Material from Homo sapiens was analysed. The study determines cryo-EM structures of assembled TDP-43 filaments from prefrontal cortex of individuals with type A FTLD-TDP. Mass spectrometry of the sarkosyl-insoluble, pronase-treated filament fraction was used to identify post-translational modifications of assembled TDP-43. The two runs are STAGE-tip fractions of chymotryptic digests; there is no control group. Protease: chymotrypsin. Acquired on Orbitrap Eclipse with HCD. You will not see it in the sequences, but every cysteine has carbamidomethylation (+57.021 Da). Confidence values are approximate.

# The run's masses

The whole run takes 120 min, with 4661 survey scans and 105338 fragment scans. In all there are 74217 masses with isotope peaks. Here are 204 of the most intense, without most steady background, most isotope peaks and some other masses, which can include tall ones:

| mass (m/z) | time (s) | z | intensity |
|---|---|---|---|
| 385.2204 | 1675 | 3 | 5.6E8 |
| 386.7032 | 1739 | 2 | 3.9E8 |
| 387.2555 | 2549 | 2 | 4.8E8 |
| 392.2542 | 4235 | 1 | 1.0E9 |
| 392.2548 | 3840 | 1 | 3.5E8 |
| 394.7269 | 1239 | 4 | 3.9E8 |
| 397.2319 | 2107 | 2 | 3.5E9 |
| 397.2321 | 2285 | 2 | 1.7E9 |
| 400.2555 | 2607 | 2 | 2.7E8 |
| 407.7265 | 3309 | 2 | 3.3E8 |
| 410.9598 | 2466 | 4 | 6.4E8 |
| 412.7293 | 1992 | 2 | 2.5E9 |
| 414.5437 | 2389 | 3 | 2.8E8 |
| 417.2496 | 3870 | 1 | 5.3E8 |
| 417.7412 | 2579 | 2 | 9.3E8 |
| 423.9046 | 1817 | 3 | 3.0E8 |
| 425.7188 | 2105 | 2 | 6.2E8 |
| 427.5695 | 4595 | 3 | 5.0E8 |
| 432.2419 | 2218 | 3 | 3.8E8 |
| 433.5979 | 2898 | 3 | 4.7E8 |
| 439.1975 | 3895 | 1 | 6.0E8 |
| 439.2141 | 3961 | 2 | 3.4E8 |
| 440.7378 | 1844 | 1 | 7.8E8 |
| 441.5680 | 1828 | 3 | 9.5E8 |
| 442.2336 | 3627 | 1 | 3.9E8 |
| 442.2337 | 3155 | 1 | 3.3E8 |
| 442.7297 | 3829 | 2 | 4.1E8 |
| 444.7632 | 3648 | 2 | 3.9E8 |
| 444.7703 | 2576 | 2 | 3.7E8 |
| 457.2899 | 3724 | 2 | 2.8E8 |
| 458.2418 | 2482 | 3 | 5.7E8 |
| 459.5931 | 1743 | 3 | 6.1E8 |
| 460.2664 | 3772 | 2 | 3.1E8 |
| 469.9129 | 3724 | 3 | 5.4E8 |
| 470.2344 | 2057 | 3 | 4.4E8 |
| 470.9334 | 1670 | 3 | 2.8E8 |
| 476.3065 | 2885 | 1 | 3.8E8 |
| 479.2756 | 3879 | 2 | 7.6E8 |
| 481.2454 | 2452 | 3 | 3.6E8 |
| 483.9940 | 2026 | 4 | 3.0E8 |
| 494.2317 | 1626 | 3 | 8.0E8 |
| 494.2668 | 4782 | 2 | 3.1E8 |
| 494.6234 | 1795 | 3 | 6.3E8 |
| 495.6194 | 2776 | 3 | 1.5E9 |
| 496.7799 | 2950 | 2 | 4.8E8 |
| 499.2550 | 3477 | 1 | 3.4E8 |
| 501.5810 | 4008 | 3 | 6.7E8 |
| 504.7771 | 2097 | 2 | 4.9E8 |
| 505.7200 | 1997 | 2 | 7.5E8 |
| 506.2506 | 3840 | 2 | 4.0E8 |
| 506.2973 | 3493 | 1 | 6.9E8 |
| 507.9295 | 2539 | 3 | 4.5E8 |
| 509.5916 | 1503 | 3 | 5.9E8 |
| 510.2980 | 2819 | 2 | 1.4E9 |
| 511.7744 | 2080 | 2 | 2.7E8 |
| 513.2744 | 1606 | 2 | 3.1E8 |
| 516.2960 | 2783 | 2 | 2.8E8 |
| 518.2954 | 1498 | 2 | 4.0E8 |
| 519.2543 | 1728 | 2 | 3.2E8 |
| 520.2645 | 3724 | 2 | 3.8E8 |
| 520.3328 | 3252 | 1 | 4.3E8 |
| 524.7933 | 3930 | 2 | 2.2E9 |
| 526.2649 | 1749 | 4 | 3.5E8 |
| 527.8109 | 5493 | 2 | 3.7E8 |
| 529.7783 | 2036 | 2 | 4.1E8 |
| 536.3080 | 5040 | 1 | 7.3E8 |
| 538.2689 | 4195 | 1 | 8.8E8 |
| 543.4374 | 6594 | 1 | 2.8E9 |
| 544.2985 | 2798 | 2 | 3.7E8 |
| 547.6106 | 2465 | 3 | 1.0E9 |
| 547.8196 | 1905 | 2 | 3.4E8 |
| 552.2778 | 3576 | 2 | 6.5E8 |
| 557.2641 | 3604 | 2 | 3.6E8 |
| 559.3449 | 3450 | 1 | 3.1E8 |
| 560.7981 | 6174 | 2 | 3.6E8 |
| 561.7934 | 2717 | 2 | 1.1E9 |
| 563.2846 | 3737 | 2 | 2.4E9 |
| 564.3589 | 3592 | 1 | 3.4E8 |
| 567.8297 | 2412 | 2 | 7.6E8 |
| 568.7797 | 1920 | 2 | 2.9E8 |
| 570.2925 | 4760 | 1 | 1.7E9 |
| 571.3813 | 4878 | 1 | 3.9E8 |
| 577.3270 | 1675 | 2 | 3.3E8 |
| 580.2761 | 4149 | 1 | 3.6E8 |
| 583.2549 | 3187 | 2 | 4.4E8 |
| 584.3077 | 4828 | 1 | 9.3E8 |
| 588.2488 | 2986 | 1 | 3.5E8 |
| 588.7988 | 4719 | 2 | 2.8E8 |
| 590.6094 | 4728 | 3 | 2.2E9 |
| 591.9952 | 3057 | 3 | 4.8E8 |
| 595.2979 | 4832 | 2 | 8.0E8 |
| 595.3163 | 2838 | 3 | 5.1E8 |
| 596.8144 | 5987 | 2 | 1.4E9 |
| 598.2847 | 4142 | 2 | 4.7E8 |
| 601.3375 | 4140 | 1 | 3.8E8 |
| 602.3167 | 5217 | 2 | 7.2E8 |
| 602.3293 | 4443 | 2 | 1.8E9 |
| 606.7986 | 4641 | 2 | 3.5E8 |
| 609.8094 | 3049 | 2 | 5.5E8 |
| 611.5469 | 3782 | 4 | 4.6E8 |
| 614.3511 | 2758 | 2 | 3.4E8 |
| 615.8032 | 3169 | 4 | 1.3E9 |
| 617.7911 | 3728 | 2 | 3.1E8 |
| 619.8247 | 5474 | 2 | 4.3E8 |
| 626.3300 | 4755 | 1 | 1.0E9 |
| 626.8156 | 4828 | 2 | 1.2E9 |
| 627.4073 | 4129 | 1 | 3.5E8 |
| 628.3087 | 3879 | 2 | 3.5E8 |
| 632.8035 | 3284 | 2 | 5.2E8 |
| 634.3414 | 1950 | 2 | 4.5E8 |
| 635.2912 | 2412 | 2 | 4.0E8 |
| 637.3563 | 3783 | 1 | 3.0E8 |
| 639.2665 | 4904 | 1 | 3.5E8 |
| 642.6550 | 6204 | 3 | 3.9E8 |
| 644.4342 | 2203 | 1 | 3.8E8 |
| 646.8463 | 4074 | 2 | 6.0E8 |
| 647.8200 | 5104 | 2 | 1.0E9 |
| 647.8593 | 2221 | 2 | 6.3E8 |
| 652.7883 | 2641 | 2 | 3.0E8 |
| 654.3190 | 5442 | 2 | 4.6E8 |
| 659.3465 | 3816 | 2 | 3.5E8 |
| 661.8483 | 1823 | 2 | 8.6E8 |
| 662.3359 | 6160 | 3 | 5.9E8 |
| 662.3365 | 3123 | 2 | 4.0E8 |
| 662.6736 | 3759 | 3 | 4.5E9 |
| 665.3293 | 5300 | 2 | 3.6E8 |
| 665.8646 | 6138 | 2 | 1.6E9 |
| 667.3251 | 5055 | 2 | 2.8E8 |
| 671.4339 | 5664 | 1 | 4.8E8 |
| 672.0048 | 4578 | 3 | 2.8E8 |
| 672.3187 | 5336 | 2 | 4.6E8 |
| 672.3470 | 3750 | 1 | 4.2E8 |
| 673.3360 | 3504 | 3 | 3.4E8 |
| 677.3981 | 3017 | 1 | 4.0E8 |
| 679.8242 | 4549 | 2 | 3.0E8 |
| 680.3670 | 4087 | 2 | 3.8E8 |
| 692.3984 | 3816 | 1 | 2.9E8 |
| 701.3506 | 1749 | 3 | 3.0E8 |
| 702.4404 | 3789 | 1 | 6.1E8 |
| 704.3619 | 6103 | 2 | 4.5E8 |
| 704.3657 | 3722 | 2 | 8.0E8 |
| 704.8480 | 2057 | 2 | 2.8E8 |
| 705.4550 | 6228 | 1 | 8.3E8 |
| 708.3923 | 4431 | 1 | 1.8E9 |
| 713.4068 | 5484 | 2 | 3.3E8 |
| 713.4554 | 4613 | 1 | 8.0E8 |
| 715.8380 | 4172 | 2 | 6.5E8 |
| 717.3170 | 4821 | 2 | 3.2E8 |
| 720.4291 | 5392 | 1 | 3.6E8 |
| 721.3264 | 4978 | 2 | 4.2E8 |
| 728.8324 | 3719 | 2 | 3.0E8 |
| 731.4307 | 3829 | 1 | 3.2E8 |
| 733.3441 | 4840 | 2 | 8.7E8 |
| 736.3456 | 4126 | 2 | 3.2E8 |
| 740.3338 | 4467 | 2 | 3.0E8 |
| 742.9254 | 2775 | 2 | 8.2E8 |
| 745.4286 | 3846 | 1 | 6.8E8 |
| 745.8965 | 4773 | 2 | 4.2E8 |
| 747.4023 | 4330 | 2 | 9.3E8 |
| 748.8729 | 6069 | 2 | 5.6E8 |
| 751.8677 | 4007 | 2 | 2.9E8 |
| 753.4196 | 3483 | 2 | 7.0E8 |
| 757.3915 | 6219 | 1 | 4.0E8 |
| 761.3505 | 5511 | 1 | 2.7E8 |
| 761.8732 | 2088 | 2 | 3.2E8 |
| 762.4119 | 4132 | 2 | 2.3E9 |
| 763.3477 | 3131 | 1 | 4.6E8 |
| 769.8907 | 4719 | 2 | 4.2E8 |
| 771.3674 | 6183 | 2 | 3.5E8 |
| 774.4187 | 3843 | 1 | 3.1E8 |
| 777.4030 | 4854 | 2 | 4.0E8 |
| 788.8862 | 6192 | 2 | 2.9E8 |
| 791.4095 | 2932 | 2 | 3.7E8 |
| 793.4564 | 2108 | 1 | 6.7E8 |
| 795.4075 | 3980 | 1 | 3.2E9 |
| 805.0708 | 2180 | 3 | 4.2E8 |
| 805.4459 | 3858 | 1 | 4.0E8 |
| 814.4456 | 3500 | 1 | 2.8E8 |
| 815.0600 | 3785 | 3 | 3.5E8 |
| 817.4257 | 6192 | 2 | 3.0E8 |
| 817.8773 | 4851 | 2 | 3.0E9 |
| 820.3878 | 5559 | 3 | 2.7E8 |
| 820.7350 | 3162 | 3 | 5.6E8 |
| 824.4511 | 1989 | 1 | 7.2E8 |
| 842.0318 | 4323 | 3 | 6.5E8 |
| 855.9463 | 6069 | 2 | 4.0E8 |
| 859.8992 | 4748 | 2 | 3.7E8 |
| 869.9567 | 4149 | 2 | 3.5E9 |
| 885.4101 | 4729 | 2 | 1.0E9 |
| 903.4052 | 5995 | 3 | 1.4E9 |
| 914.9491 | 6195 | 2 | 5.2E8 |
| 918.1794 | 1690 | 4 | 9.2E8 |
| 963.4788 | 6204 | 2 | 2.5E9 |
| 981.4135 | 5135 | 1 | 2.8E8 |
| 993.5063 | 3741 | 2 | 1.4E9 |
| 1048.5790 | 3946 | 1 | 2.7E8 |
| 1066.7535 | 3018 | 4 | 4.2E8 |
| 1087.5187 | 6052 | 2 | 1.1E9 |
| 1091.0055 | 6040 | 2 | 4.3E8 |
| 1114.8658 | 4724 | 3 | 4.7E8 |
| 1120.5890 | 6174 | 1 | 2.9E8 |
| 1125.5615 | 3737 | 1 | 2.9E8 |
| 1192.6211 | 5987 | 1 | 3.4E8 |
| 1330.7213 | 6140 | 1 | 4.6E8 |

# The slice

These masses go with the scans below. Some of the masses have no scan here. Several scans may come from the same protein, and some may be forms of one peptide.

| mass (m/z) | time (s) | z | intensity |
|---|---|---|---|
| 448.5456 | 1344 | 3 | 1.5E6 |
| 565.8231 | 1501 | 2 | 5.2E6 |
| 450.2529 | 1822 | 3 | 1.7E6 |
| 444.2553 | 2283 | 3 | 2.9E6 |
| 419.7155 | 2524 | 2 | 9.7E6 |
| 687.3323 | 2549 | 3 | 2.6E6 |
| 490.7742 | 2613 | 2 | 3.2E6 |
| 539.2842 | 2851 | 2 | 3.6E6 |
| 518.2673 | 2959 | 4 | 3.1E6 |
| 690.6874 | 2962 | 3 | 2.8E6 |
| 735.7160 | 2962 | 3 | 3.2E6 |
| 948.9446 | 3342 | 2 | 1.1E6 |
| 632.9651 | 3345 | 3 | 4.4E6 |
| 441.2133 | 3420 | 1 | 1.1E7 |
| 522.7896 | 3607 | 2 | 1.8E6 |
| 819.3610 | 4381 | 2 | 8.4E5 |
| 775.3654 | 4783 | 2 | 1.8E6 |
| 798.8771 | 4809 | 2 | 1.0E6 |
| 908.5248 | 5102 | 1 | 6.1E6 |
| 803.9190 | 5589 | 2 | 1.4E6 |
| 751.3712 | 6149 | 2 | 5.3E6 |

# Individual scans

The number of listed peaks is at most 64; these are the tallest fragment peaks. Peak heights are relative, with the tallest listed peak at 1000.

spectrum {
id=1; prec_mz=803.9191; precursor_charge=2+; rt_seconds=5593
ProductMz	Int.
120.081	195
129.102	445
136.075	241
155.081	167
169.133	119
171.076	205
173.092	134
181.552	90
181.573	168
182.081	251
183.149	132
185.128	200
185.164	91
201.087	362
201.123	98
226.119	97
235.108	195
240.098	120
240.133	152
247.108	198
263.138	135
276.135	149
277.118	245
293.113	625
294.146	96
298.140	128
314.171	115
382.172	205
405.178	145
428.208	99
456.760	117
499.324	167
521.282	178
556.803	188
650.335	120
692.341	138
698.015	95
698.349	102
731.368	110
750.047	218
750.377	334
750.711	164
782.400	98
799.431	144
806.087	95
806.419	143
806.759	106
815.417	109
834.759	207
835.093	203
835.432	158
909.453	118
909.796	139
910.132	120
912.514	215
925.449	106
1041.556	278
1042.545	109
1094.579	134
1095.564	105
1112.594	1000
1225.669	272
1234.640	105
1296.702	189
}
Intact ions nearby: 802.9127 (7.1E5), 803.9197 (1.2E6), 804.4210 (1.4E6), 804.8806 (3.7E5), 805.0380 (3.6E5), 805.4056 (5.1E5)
Peak labels: y_1+ +Y = 182.081; b_5+ = 499.324; b_8+ +EGN = 799.431; b_9+ +L = 912.514; b_9++ = 456.760; b_10+ +E = 1041.556; b_10++ = 521.282; b_11+ +A = 1112.594; b_11++ = 556.803; b_12+ +L = 1225.669; b_13+ +A = 1296.702; y_2-H2O+ = 293.113; b_8-NH3+ = 782.400; b_11-H2O+ = 1094.579; b_11-NH3+ = 1095.564; int LEA = 314.171; imm. Y = 136.075
Ranked matches:
- KLTGVEGNLEALAEY | 99%

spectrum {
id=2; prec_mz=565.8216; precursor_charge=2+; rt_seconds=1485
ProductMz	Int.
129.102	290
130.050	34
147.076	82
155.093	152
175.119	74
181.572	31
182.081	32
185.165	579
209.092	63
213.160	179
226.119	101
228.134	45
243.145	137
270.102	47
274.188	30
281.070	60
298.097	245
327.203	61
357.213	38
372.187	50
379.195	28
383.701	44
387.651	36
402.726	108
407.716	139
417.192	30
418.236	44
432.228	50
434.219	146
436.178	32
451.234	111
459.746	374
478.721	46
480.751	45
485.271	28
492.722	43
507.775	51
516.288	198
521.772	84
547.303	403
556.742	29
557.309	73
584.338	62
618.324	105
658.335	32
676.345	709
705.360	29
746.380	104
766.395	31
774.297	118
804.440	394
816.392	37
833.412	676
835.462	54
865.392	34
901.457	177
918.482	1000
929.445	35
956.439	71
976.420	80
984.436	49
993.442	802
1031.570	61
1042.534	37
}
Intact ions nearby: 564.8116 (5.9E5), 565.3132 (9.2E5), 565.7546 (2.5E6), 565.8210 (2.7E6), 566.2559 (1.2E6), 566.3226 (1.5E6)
Peak labels: y_1+ +R = 175.119; y_2+ +V = 274.188; y_3+ +C = 434.219; y_4+ +I = 547.303; y_5+ +E = 676.345; y_6+ +K = 804.440; y_6++ = 402.726; y_7+ +N = 918.482; y_7++ = 459.746; y_8+ +I = 1031.570; y_8++ = 516.288; b_2+ +VI = 213.160; b_3+ +N = 327.203; b_5+ +KE = 584.338; y_3-NH3+ = 417.192; y_5-H2O+ = 658.335; y_7-NH3+ = 901.457; y_7-NH3++ = 451.234; y_8-NH3++ = 507.775; a_2+ = 185.165; parent-NH3++ = 557.309; int IN = 228.134; int NK = 243.145; int NKE = 372.187; int INKE = 485.271
Ranked matches:
- VINKEICVR | 99%

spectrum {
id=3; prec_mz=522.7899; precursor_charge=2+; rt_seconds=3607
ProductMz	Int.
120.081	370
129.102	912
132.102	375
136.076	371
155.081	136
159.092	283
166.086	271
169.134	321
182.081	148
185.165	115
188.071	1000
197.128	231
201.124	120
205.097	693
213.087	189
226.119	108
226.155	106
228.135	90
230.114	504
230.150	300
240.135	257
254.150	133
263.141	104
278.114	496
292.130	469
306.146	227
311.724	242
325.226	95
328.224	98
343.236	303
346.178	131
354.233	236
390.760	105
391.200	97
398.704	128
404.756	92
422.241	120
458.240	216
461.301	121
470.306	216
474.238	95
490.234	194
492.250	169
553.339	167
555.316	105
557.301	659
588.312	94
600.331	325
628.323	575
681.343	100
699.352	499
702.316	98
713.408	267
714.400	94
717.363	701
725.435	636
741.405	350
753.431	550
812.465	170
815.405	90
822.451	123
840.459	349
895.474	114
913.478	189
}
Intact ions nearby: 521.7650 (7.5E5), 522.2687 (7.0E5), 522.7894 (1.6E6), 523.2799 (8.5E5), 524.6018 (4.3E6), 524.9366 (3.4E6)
Peak labels: y_1+ +L = 132.102; y_3+ +PV = 328.224; y_6+ +PAG = 553.339; b_4+ = 492.250; b_7+ +PAG = 717.363; b_9+ +PV = 913.478; b_2-H2O+ = 240.135; b_4-H2O+ = 474.238; b_7-H2O+ = 699.352; b_8-H2O++ = 398.704; b_9-H2O+ = 895.474; a_2+ = 230.150; int PAG = 226.119; int GPV = 254.150; int PAGPV = 422.241; imm. F = 120.081
Ranked matches:
- EKFSPAGPVL | 90%
Probable second peptide in the scan: TKIPDPSTW (2+), giving y_1+ = 205.097; y_2+ = 306.146; b_3+ = 343.236; y_4+ = 490.234; b_5+ = 555.316; y_6+ = 702.316

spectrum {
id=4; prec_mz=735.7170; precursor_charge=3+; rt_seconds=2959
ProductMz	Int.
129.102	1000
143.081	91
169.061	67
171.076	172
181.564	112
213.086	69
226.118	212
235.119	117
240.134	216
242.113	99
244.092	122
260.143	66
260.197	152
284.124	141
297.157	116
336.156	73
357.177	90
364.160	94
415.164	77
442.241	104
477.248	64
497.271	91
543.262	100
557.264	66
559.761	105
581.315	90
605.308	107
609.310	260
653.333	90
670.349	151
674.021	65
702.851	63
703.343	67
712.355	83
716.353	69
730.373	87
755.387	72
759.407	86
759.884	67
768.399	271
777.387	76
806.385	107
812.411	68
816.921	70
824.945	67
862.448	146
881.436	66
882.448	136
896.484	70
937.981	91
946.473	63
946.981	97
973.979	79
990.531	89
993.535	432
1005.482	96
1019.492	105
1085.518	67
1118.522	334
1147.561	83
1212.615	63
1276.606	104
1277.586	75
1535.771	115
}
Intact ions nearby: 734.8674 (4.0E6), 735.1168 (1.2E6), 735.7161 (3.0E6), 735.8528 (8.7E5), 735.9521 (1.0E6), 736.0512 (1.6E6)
Peak labels: y_2+ +KL = 260.197; y_7+ = 896.484; y_8+ +P = 993.535; y_8++ = 497.271; y_13+ = 1535.771; y_13++ = 768.399; y_14++ +L = 824.945; y_16++ +QD = 946.473; y_17+++ +K = 674.021; b_4+ = 442.241; b_5+ +D = 557.264; b_6+ +L = 670.349; b_8+ +PD = 882.448; b_11+ +AMK = 1212.615; y_13-H2O++ = 759.407; y_13-NH3++ = 759.884; y_16-NH3++ = 937.981; b_2-NH3+ = 169.061; b_3-NH3+ = 297.157; b_6-NH3+ = 653.333; int PDA = 284.124; int QDL = 357.177; int PHE = 364.160; int PDAM = 415.164; int PHEI = 477.248; int PDAMK = 543.262; y_16++ M+1 = 946.981
Ranked matches:
- ANKQDLPDAMKPHEIQEKL | 90%

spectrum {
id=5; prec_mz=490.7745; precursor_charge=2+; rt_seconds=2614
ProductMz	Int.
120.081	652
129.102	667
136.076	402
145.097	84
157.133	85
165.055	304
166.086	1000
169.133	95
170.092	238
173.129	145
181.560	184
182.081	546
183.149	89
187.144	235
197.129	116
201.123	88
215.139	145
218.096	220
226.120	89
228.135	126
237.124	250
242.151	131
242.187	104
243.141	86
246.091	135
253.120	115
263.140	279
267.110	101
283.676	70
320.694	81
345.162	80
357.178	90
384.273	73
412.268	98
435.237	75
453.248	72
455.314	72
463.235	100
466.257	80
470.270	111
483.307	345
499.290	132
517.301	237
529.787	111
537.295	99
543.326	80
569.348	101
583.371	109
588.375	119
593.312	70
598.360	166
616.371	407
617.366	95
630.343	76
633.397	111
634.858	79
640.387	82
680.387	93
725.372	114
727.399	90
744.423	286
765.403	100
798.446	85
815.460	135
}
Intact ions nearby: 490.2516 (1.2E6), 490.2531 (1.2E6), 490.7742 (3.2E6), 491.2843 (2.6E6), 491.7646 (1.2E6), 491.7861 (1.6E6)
Peak labels: y_1+ +F = 166.086; y_2+ +A = 237.124; b_2+ +KL = 242.187; b_5+ +TSS = 517.301; b_6+ +V = 616.371; b_7+ +Q = 744.423; b_8+ +A = 815.460; b_5-H2O+ = 499.290; b_6-H2O+ = 598.360; b_7-NH3+ = 727.399; b_8-NH3+ = 798.446; a_6+ = 588.375; imm. F = 120.081
Ranked matches:
- KLTSSVQAF | 99%

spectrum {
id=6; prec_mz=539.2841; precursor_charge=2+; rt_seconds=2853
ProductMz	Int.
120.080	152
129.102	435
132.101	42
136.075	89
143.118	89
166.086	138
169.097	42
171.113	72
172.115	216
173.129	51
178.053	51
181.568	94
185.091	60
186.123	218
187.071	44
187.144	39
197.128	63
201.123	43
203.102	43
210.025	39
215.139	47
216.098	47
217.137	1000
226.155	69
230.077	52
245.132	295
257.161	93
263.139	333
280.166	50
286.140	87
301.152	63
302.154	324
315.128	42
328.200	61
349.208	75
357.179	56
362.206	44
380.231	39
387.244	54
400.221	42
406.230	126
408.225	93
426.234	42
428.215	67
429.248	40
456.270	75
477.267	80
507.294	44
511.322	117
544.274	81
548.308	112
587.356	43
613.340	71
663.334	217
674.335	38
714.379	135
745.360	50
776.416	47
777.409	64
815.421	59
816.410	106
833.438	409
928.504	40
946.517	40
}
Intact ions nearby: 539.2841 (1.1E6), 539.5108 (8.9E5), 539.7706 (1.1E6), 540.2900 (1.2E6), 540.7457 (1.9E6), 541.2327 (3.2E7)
Peak labels: y_3+ +KTT = 349.208; y_4+ +G = 406.230; y_5+ +A = 477.267; y_6+ +A = 548.308; y_7+ +D = 663.334; y_8+ +L = 776.416; y_9+ +G = 833.438; y_10+ +L = 946.517; b_2+ +ML = 245.132; b_3+ +G = 302.154; y_2-H2O+ = 203.102; y_9-H2O+ = 815.421; y_9-NH3+ = 816.410; y_10-H2O+ = 928.504; a_2+ = 217.137; int LG-CO = 143.118; int LG = 171.113; int GK = 186.123; int DA = 187.071; int AGK = 257.161; int GLD = 286.140; int DAAG = 315.128; int AAGK = 328.200; int GLDA = 357.179
Ranked matches:
- MLGLDAAGKTT | 99%

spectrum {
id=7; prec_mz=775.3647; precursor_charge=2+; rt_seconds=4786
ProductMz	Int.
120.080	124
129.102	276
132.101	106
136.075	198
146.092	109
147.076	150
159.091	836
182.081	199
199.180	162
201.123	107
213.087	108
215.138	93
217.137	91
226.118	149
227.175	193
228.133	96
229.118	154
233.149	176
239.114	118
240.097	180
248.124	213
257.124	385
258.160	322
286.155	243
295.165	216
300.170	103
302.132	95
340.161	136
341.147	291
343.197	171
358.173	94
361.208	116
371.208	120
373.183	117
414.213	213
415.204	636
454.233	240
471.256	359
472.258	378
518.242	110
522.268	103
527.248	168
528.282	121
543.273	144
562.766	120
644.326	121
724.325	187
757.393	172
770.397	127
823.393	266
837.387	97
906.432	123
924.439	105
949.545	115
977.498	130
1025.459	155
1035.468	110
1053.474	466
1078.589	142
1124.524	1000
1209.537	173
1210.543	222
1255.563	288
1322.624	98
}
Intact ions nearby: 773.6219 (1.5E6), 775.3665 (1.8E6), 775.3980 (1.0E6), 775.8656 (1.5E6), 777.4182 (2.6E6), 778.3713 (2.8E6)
Peak labels: y_1+ +Y = 182.081; y_2+ +L = 295.165; b_5+ = 522.268; b_7+ +SD = 724.325; b_8+ +V = 823.393; b_9+ +T = 924.439; b_10+ +E = 1053.474; b_10++ = 527.248; b_11+ +A = 1124.524; b_11++ = 562.766; b_12+ +M = 1255.563; b_9-H2O+ = 906.432; b_10-H2O+ = 1035.468; b_10-H2O++ = 518.242; a_2+ = 129.102; int SDV = 302.132; imm. Y = 136.075
Ranked matches:
- VGDLHSDVTEAMLY | 99%

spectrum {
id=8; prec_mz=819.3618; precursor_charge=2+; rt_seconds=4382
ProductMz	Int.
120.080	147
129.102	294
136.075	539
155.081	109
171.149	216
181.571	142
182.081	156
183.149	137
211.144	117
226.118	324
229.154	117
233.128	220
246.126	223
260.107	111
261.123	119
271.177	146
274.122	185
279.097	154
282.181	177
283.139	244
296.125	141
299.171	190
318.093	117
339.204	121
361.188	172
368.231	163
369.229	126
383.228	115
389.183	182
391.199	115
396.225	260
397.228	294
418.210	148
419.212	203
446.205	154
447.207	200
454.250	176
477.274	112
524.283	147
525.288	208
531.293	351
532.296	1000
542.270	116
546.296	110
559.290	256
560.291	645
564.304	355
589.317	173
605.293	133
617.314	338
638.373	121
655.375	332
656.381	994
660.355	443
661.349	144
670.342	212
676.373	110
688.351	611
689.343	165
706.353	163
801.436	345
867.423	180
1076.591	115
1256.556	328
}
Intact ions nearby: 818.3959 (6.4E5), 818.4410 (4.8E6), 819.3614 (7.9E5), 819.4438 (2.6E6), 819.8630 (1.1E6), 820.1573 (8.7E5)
Peak labels: y_1+ +Y = 182.081; y_2+ +N = 296.125; b_3+ +FKD = 391.199; b_5+ +VD = 605.293; b_7+ +YV = 867.423; y_2-NH3+ = 279.097; imm. F = 120.080; imm. Y = 136.075
Ranked matches:
- FKDVDYVCISDNY | 90%

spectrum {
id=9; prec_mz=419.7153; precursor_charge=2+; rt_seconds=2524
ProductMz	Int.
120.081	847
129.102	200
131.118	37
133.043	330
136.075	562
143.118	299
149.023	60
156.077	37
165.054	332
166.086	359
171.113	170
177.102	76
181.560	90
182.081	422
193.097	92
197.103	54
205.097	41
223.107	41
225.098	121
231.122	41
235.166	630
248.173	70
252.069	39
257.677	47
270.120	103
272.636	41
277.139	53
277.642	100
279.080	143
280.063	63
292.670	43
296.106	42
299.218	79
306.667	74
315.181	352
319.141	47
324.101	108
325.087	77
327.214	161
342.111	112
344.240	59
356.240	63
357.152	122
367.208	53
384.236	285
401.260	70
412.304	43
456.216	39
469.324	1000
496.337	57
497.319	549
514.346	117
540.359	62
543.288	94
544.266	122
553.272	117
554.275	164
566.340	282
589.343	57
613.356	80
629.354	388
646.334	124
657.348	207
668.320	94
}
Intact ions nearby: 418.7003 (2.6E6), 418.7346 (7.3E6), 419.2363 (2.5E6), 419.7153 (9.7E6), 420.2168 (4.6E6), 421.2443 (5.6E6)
Peak labels: y_1+ +Y = 182.081; y_2+ +C = 342.111; y_5+ +RGI = 668.320; b_2+ +GL = 171.113; b_3+ +R = 327.214; b_4+ +G = 384.236; b_5+ +I = 497.319; b_6+ +C = 657.348; y_2-H2O+ = 324.101; b_4-NH3+ = 367.208; a_2+ = 143.118; a_3+ = 299.218; a_4+ = 356.240; a_5+ = 469.324; a_6+ = 629.354; imm. C(cam) = 133.043; imm. Y = 136.075
Ranked matches:
- GLRGICY | 99%

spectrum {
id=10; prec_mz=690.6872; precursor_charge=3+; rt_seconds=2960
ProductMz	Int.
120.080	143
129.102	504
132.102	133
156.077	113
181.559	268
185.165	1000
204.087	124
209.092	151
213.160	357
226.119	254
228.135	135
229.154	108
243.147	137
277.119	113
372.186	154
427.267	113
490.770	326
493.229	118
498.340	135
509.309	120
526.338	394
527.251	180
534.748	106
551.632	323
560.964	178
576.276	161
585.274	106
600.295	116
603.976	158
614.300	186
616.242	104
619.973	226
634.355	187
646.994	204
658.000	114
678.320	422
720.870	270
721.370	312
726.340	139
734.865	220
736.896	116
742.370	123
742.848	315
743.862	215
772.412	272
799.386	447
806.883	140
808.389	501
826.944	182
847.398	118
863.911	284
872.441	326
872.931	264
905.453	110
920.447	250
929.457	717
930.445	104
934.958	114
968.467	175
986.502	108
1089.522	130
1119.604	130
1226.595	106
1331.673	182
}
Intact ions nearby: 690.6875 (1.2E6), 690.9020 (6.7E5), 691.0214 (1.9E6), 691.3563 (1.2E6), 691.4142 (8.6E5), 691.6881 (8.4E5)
Compared with scan 2, this peptide measures about 939.41 Da heavier. Recurring here: scan 2's b_2+. Moved by the same mass, divided by the ion's charge: that scan's y_6++ to 872.441 (y_14++ here), y_7++ to 929.457 (y_15++ here).
Peak labels: y_1+ +L = 132.102; y_4+ +HEE = 527.251; y_12++ = 743.862; y_13++ +E = 808.389; y_14++ +K = 872.441; y_15++ +N = 929.457; y_15+++ = 619.973; b_2+ +VI = 213.160; b_12++ = 736.896; b_13++ +A = 772.412; b_15++ +HE = 905.453; y_3-H2O+ = 372.186; y_11-H2O++ = 678.320; y_12-H2O++ = 734.865; y_13-H2O++ = 799.386; y_14-NH3++ = 863.911; y_15-H2O++ = 920.447; a_2+ = 185.165
Ranked matches:
- VINKEICVRTVCAHEEL | 99%

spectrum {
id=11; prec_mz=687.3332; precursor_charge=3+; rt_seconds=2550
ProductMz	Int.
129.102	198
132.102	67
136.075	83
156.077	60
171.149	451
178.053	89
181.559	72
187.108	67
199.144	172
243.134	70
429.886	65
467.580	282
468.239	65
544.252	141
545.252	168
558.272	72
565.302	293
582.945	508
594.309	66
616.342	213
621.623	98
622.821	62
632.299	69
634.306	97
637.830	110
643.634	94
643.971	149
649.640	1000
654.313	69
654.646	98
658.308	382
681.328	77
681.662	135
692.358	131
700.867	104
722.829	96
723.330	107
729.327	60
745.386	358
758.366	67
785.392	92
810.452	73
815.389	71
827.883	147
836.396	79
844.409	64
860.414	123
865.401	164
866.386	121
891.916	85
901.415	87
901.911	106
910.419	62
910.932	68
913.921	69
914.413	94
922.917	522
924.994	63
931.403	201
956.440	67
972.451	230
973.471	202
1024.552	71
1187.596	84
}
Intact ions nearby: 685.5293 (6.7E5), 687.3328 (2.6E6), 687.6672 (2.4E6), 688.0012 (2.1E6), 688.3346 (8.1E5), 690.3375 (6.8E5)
Peak labels: y_1+ +L = 132.102; y_5+ = 616.342; y_6+ +E = 745.386; y_7+ +D = 860.414; y_9++ +RI = 565.302; y_10++ +D = 622.821; y_11++ +R = 700.867; y_14+++ +CAD = 582.945; y_16+++ +VD = 654.313; b_2+ +VV = 199.144; b_8+ = 931.403; b_9++ +R = 544.252; b_11++ +ID = 658.308; b_12++ +E = 722.829; b_14++ +AR = 836.396; y_2-H2O+ = 243.134; y_11-NH3++ = 692.358; y_13-NH3++ = 785.392; y_14-NH3++ = 865.401; y_15-NH3++ = 922.917; y_16-NH3++ = 972.451; b_14-NH3++ = 827.883; b_15-NH3++ = 891.916; b_16-NH3++ = 956.440; a_2+ = 171.149; parent-H2O+++ = 681.328; parent-NH3+++ = 681.662; y_16+++ M+1 = 654.646; b_12++ M+1 = 723.330
Ranked matches:
- VVDCADRDRIDEARQEL | 99%

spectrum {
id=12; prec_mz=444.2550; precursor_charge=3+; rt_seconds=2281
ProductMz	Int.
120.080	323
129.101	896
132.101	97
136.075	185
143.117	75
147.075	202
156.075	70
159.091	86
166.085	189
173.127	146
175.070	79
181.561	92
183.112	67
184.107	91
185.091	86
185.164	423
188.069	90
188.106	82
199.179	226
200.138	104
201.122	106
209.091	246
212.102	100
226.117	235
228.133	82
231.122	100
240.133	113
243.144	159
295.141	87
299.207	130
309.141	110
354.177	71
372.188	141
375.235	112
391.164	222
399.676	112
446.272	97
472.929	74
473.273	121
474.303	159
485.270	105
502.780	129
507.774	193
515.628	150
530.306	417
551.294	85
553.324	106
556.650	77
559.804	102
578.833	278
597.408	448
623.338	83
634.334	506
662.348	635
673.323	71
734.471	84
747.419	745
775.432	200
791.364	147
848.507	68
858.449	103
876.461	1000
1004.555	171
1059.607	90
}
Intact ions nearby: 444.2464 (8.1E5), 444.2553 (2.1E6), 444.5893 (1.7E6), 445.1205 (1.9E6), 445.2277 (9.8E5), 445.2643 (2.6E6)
Against scan 2, the neutral mass is about 200.11 Da heavier. Shifted by that mass: that scan's y_1+ to 375.235 (y_3+ here), y_2+ to 474.303 (y_4+ here), y_3+ to 634.334 (y_5+ here), y_4+ to 747.419 (y_6+ here), y_5+ to 876.461 (y_7+ here).
Peak labels: y_3+ +RTV = 375.235; y_4+ +V = 474.303; y_5+ +C = 634.334; y_6+ +I = 747.419; y_7+ +E = 876.461; y_8+ +K = 1004.555; y_8++ = 502.780; y_9++ +N = 559.804; y_2-H2O+ = 201.122; y_7-H2O+ = 858.449; y_9-NH3++ = 551.294; a_2+ = 185.164; a_3+ = 299.207; int NKE-H2O = 354.177; int NKE = 372.188; int INKE = 485.270
Ranked matches:
- VINKEICVRTV | 99%

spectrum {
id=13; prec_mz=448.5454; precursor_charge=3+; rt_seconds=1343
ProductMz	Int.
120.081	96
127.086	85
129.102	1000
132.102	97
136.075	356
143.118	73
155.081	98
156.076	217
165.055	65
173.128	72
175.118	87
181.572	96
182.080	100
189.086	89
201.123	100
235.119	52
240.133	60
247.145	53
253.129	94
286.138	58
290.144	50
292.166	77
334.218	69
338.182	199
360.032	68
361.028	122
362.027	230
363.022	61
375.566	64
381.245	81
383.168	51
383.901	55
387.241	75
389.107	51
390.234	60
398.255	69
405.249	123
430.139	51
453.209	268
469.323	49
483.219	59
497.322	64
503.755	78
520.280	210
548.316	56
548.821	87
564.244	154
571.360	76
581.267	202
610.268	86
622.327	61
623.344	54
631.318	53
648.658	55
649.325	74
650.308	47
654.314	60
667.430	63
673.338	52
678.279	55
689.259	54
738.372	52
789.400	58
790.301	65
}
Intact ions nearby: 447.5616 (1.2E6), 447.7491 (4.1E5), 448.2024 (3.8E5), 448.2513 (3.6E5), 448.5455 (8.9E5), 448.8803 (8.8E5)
Peak labels: y_1+ +Y = 182.080; y_2+ +R = 338.182; y_3+ +D = 453.209; y_4+ +Q = 581.267; b_2+ +KY = 292.166; b_3+ +I = 405.249; b_4+ +D = 520.280; b_5+ +E = 649.325; y_4-NH3+ = 564.244; y_5-NH3+ = 678.279; b_3-H2O+ = 387.241; b_5-H2O+ = 631.318; imm. Y = 136.075
Ranked matches:
- KYIDENQDRY | 99%

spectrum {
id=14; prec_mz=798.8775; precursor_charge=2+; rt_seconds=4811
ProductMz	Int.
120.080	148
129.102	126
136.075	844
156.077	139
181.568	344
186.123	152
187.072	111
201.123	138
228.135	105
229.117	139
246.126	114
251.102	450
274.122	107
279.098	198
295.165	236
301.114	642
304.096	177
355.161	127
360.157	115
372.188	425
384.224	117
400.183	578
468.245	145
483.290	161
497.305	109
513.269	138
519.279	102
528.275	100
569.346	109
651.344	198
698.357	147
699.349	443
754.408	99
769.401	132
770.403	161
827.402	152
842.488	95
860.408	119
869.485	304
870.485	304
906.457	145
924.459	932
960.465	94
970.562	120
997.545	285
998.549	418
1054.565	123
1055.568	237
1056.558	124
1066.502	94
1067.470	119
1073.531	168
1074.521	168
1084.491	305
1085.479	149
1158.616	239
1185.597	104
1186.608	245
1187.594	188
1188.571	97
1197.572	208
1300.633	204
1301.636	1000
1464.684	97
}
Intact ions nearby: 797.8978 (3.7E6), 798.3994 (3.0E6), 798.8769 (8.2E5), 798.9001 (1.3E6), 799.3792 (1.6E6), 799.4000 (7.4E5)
Peak labels: y_1+ +H = 156.077; y_6+ = 699.349; y_8+ +GA = 827.402; y_9+ +P = 924.459; y_10+ +C = 1084.491; y_11+ +I = 1197.572; b_2+ +AD = 187.072; b_3+ +N = 301.114; b_4+ +V = 400.183; b_5+ +I = 513.269; a_4+ = 372.188; int PDF = 360.157; imm. F = 120.080
Ranked matches:
- ADNVICPGAPDFLAH | 99%

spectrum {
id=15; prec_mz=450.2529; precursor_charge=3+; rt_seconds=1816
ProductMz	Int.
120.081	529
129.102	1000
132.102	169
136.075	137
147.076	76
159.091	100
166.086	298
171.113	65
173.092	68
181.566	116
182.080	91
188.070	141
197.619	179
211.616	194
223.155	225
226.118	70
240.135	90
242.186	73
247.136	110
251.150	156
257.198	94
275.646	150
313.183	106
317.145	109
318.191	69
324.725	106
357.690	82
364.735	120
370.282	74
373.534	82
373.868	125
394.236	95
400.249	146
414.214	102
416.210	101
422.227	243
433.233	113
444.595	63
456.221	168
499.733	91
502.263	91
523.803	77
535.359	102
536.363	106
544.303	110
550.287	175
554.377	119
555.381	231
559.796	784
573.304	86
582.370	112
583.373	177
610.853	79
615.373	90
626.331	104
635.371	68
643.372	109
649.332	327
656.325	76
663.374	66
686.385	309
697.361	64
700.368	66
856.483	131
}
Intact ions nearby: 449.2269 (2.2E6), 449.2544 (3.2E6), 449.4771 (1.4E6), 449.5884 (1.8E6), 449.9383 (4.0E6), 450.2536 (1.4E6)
Peak labels: y_1+ +L = 132.102; y_4+ +SDV = 433.233; y_6+ +PR = 686.385; y_8+ +GL = 856.483; b_3+ +RQH = 422.227; b_3++ = 211.616; b_4++ +A = 247.136; b_5+ +G = 550.287; b_5++ = 275.646; b_6+ +L = 663.374; b_10++ = 559.796; a_3+ = 394.236; a_6+ = 635.371; int PRSD = 456.221
Ranked matches:
- RQHAGLPRSDVL | 99%

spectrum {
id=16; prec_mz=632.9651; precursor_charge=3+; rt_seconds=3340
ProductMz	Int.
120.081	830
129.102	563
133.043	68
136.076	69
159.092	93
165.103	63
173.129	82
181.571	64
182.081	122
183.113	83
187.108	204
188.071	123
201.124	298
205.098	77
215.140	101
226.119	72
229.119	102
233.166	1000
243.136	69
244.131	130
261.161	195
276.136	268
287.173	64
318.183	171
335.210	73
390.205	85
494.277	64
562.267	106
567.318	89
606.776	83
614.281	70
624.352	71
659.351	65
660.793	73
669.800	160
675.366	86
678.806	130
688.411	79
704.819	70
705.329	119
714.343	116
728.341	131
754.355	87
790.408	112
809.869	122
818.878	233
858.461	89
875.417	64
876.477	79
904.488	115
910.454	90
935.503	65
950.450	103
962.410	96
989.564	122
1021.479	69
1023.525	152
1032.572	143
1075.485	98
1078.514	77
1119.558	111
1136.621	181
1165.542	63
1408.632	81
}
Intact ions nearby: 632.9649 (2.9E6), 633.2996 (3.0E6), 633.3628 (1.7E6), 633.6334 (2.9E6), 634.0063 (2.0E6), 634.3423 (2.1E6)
Peak labels: y_1+ +Y = 182.081; y_5+ = 562.267; y_10+ = 1119.558; y_12+ +EC = 1408.632; y_12++ = 704.819; y_13++ +V = 754.355; y_14++ +E = 818.878; y_15++ +I = 875.417; b_2+ +FI = 261.161; b_3+ +E = 390.205; y_14-H2O++ = 809.869; b_8-NH3+ = 962.410; b_12-NH3++ = 728.341; a_2+ = 233.166; int SGV-H2O = 226.119; int SGV = 244.131; int KDLH = 494.277; imm. F = 120.081; imm. C(cam) = 133.043; imm. Y = 136.076
Ranked matches:
- FIEVECSNKDLHSGVY | 90%

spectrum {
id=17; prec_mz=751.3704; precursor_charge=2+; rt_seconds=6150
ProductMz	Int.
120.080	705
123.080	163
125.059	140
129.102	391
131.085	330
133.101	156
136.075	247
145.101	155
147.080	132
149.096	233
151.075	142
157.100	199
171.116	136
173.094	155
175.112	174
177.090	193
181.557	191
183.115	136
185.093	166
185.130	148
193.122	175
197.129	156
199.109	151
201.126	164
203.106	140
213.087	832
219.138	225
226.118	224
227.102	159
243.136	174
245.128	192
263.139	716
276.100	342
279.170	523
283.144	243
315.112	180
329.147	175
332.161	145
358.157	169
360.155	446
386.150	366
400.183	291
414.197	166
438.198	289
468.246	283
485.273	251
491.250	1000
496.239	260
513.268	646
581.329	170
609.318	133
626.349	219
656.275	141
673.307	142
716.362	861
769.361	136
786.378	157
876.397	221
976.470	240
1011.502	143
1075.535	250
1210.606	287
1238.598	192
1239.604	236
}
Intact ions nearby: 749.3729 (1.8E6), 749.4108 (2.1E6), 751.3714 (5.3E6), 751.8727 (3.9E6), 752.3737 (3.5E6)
Peak labels: y_2+ +FL = 279.170; y_4+ +PD = 491.250; y_7+ +PGA = 716.362; y_8+ +C = 876.397; b_2+ +LA = 185.130; b_4+ +DN = 414.197; b_5+ +V = 513.268; b_6+ +I = 626.349; b_7+ +C = 786.378; b_10+ +PGA = 1011.502; b_5-NH3+ = 496.239; b_6-NH3+ = 609.318; b_7-NH3+ = 769.361; a_5+ = 485.273; int PGA = 226.118; int CPG = 315.112; int DNV = 329.147; int PDF = 360.155; int CPGA = 386.150; int ADNV = 400.183; int PGAPD = 438.198; imm. F = 120.080
Ranked matches:
- LADNVICPGAPDFL | 99%

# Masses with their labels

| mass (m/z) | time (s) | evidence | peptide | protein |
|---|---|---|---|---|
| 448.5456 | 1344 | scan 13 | KYIDENQDRY | CNDP2 |
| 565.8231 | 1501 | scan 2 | VINKEICVR | MFAP2 |
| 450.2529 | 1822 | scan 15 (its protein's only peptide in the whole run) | RQHAGLPRSDVL | SDHAF1 (rests on one peptide) |
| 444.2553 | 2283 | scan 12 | VINKEICVRTV | MFAP2 |
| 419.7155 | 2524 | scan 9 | GLRGICY | CNDP2 |
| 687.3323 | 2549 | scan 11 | VVDCADRDRIDEARQEL | ARF6 |
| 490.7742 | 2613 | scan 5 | KLTSSVQAF | CTNNAL1 |
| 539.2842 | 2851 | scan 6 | MLGLDAAGKTT | ARF6 |
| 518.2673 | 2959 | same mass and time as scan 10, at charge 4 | VINKEICVRTVCAHEEL | MFAP2 |
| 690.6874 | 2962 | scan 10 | VINKEICVRTVCAHEEL | MFAP2 |
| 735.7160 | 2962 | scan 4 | ANKQDLPDAMKPHEIQEKL | ARF6 |
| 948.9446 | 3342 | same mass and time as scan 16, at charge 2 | FIEVECSNKDLHSGVY | CNDP2 |
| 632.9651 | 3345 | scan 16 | FIEVECSNKDLHSGVY | CNDP2 |
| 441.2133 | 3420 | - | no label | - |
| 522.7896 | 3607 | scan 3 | EKFSPAGPVL | PABPC4 |
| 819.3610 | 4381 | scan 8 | FKDVDYVCISDNY | CNDP2 |
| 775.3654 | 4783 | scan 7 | VGDLHSDVTEAMLY | PABPC4 |
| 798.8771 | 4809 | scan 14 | ADNVICPGAPDFLAH | COMT |
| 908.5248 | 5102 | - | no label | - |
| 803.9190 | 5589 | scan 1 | KLTGVEGNLEALAEY | CTNNAL1 |
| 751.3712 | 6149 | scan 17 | LADNVICPGAPDFL | COMT |

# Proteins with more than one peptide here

- Scans 1 and 5: 2 peptides of Alpha-catulin (CTNNAL1, Q9UBT7). These scans cover residues 422-436 and 636-644 of its 734 residues.
- Scans 2, 10 and 12: 3 peptides of Microfibrillar-associated protein 2 (MFAP2, P55001). These scans cover residues 131-147 of its 183 residues.
- Scans 3 and 7: 2 peptides of Polyadenylate-binding protein 4 (PABPC4, Q13310). These scans cover residues 15-38 of its 644 residues.
- Scans 4, 6 and 11: 3 peptides of ADP-ribosylation factor 6 (ARF6, P62330). These scans cover residues 18-28, 87-103 and 121-139 of its 175 residues.
- Scans 8, 9, 13 and 16: 4 peptides of Cytosolic non-specific dipeptidase (CNDP2, Q96KP4). These scans cover residues 9-18, 185-197, 209-215 and 217-232 of its 475 residues.
- Scans 14 and 17: 2 peptides of Catechol O-methyltransferase (COMT, P21964). These scans cover residues 217-232 of its 271 residues.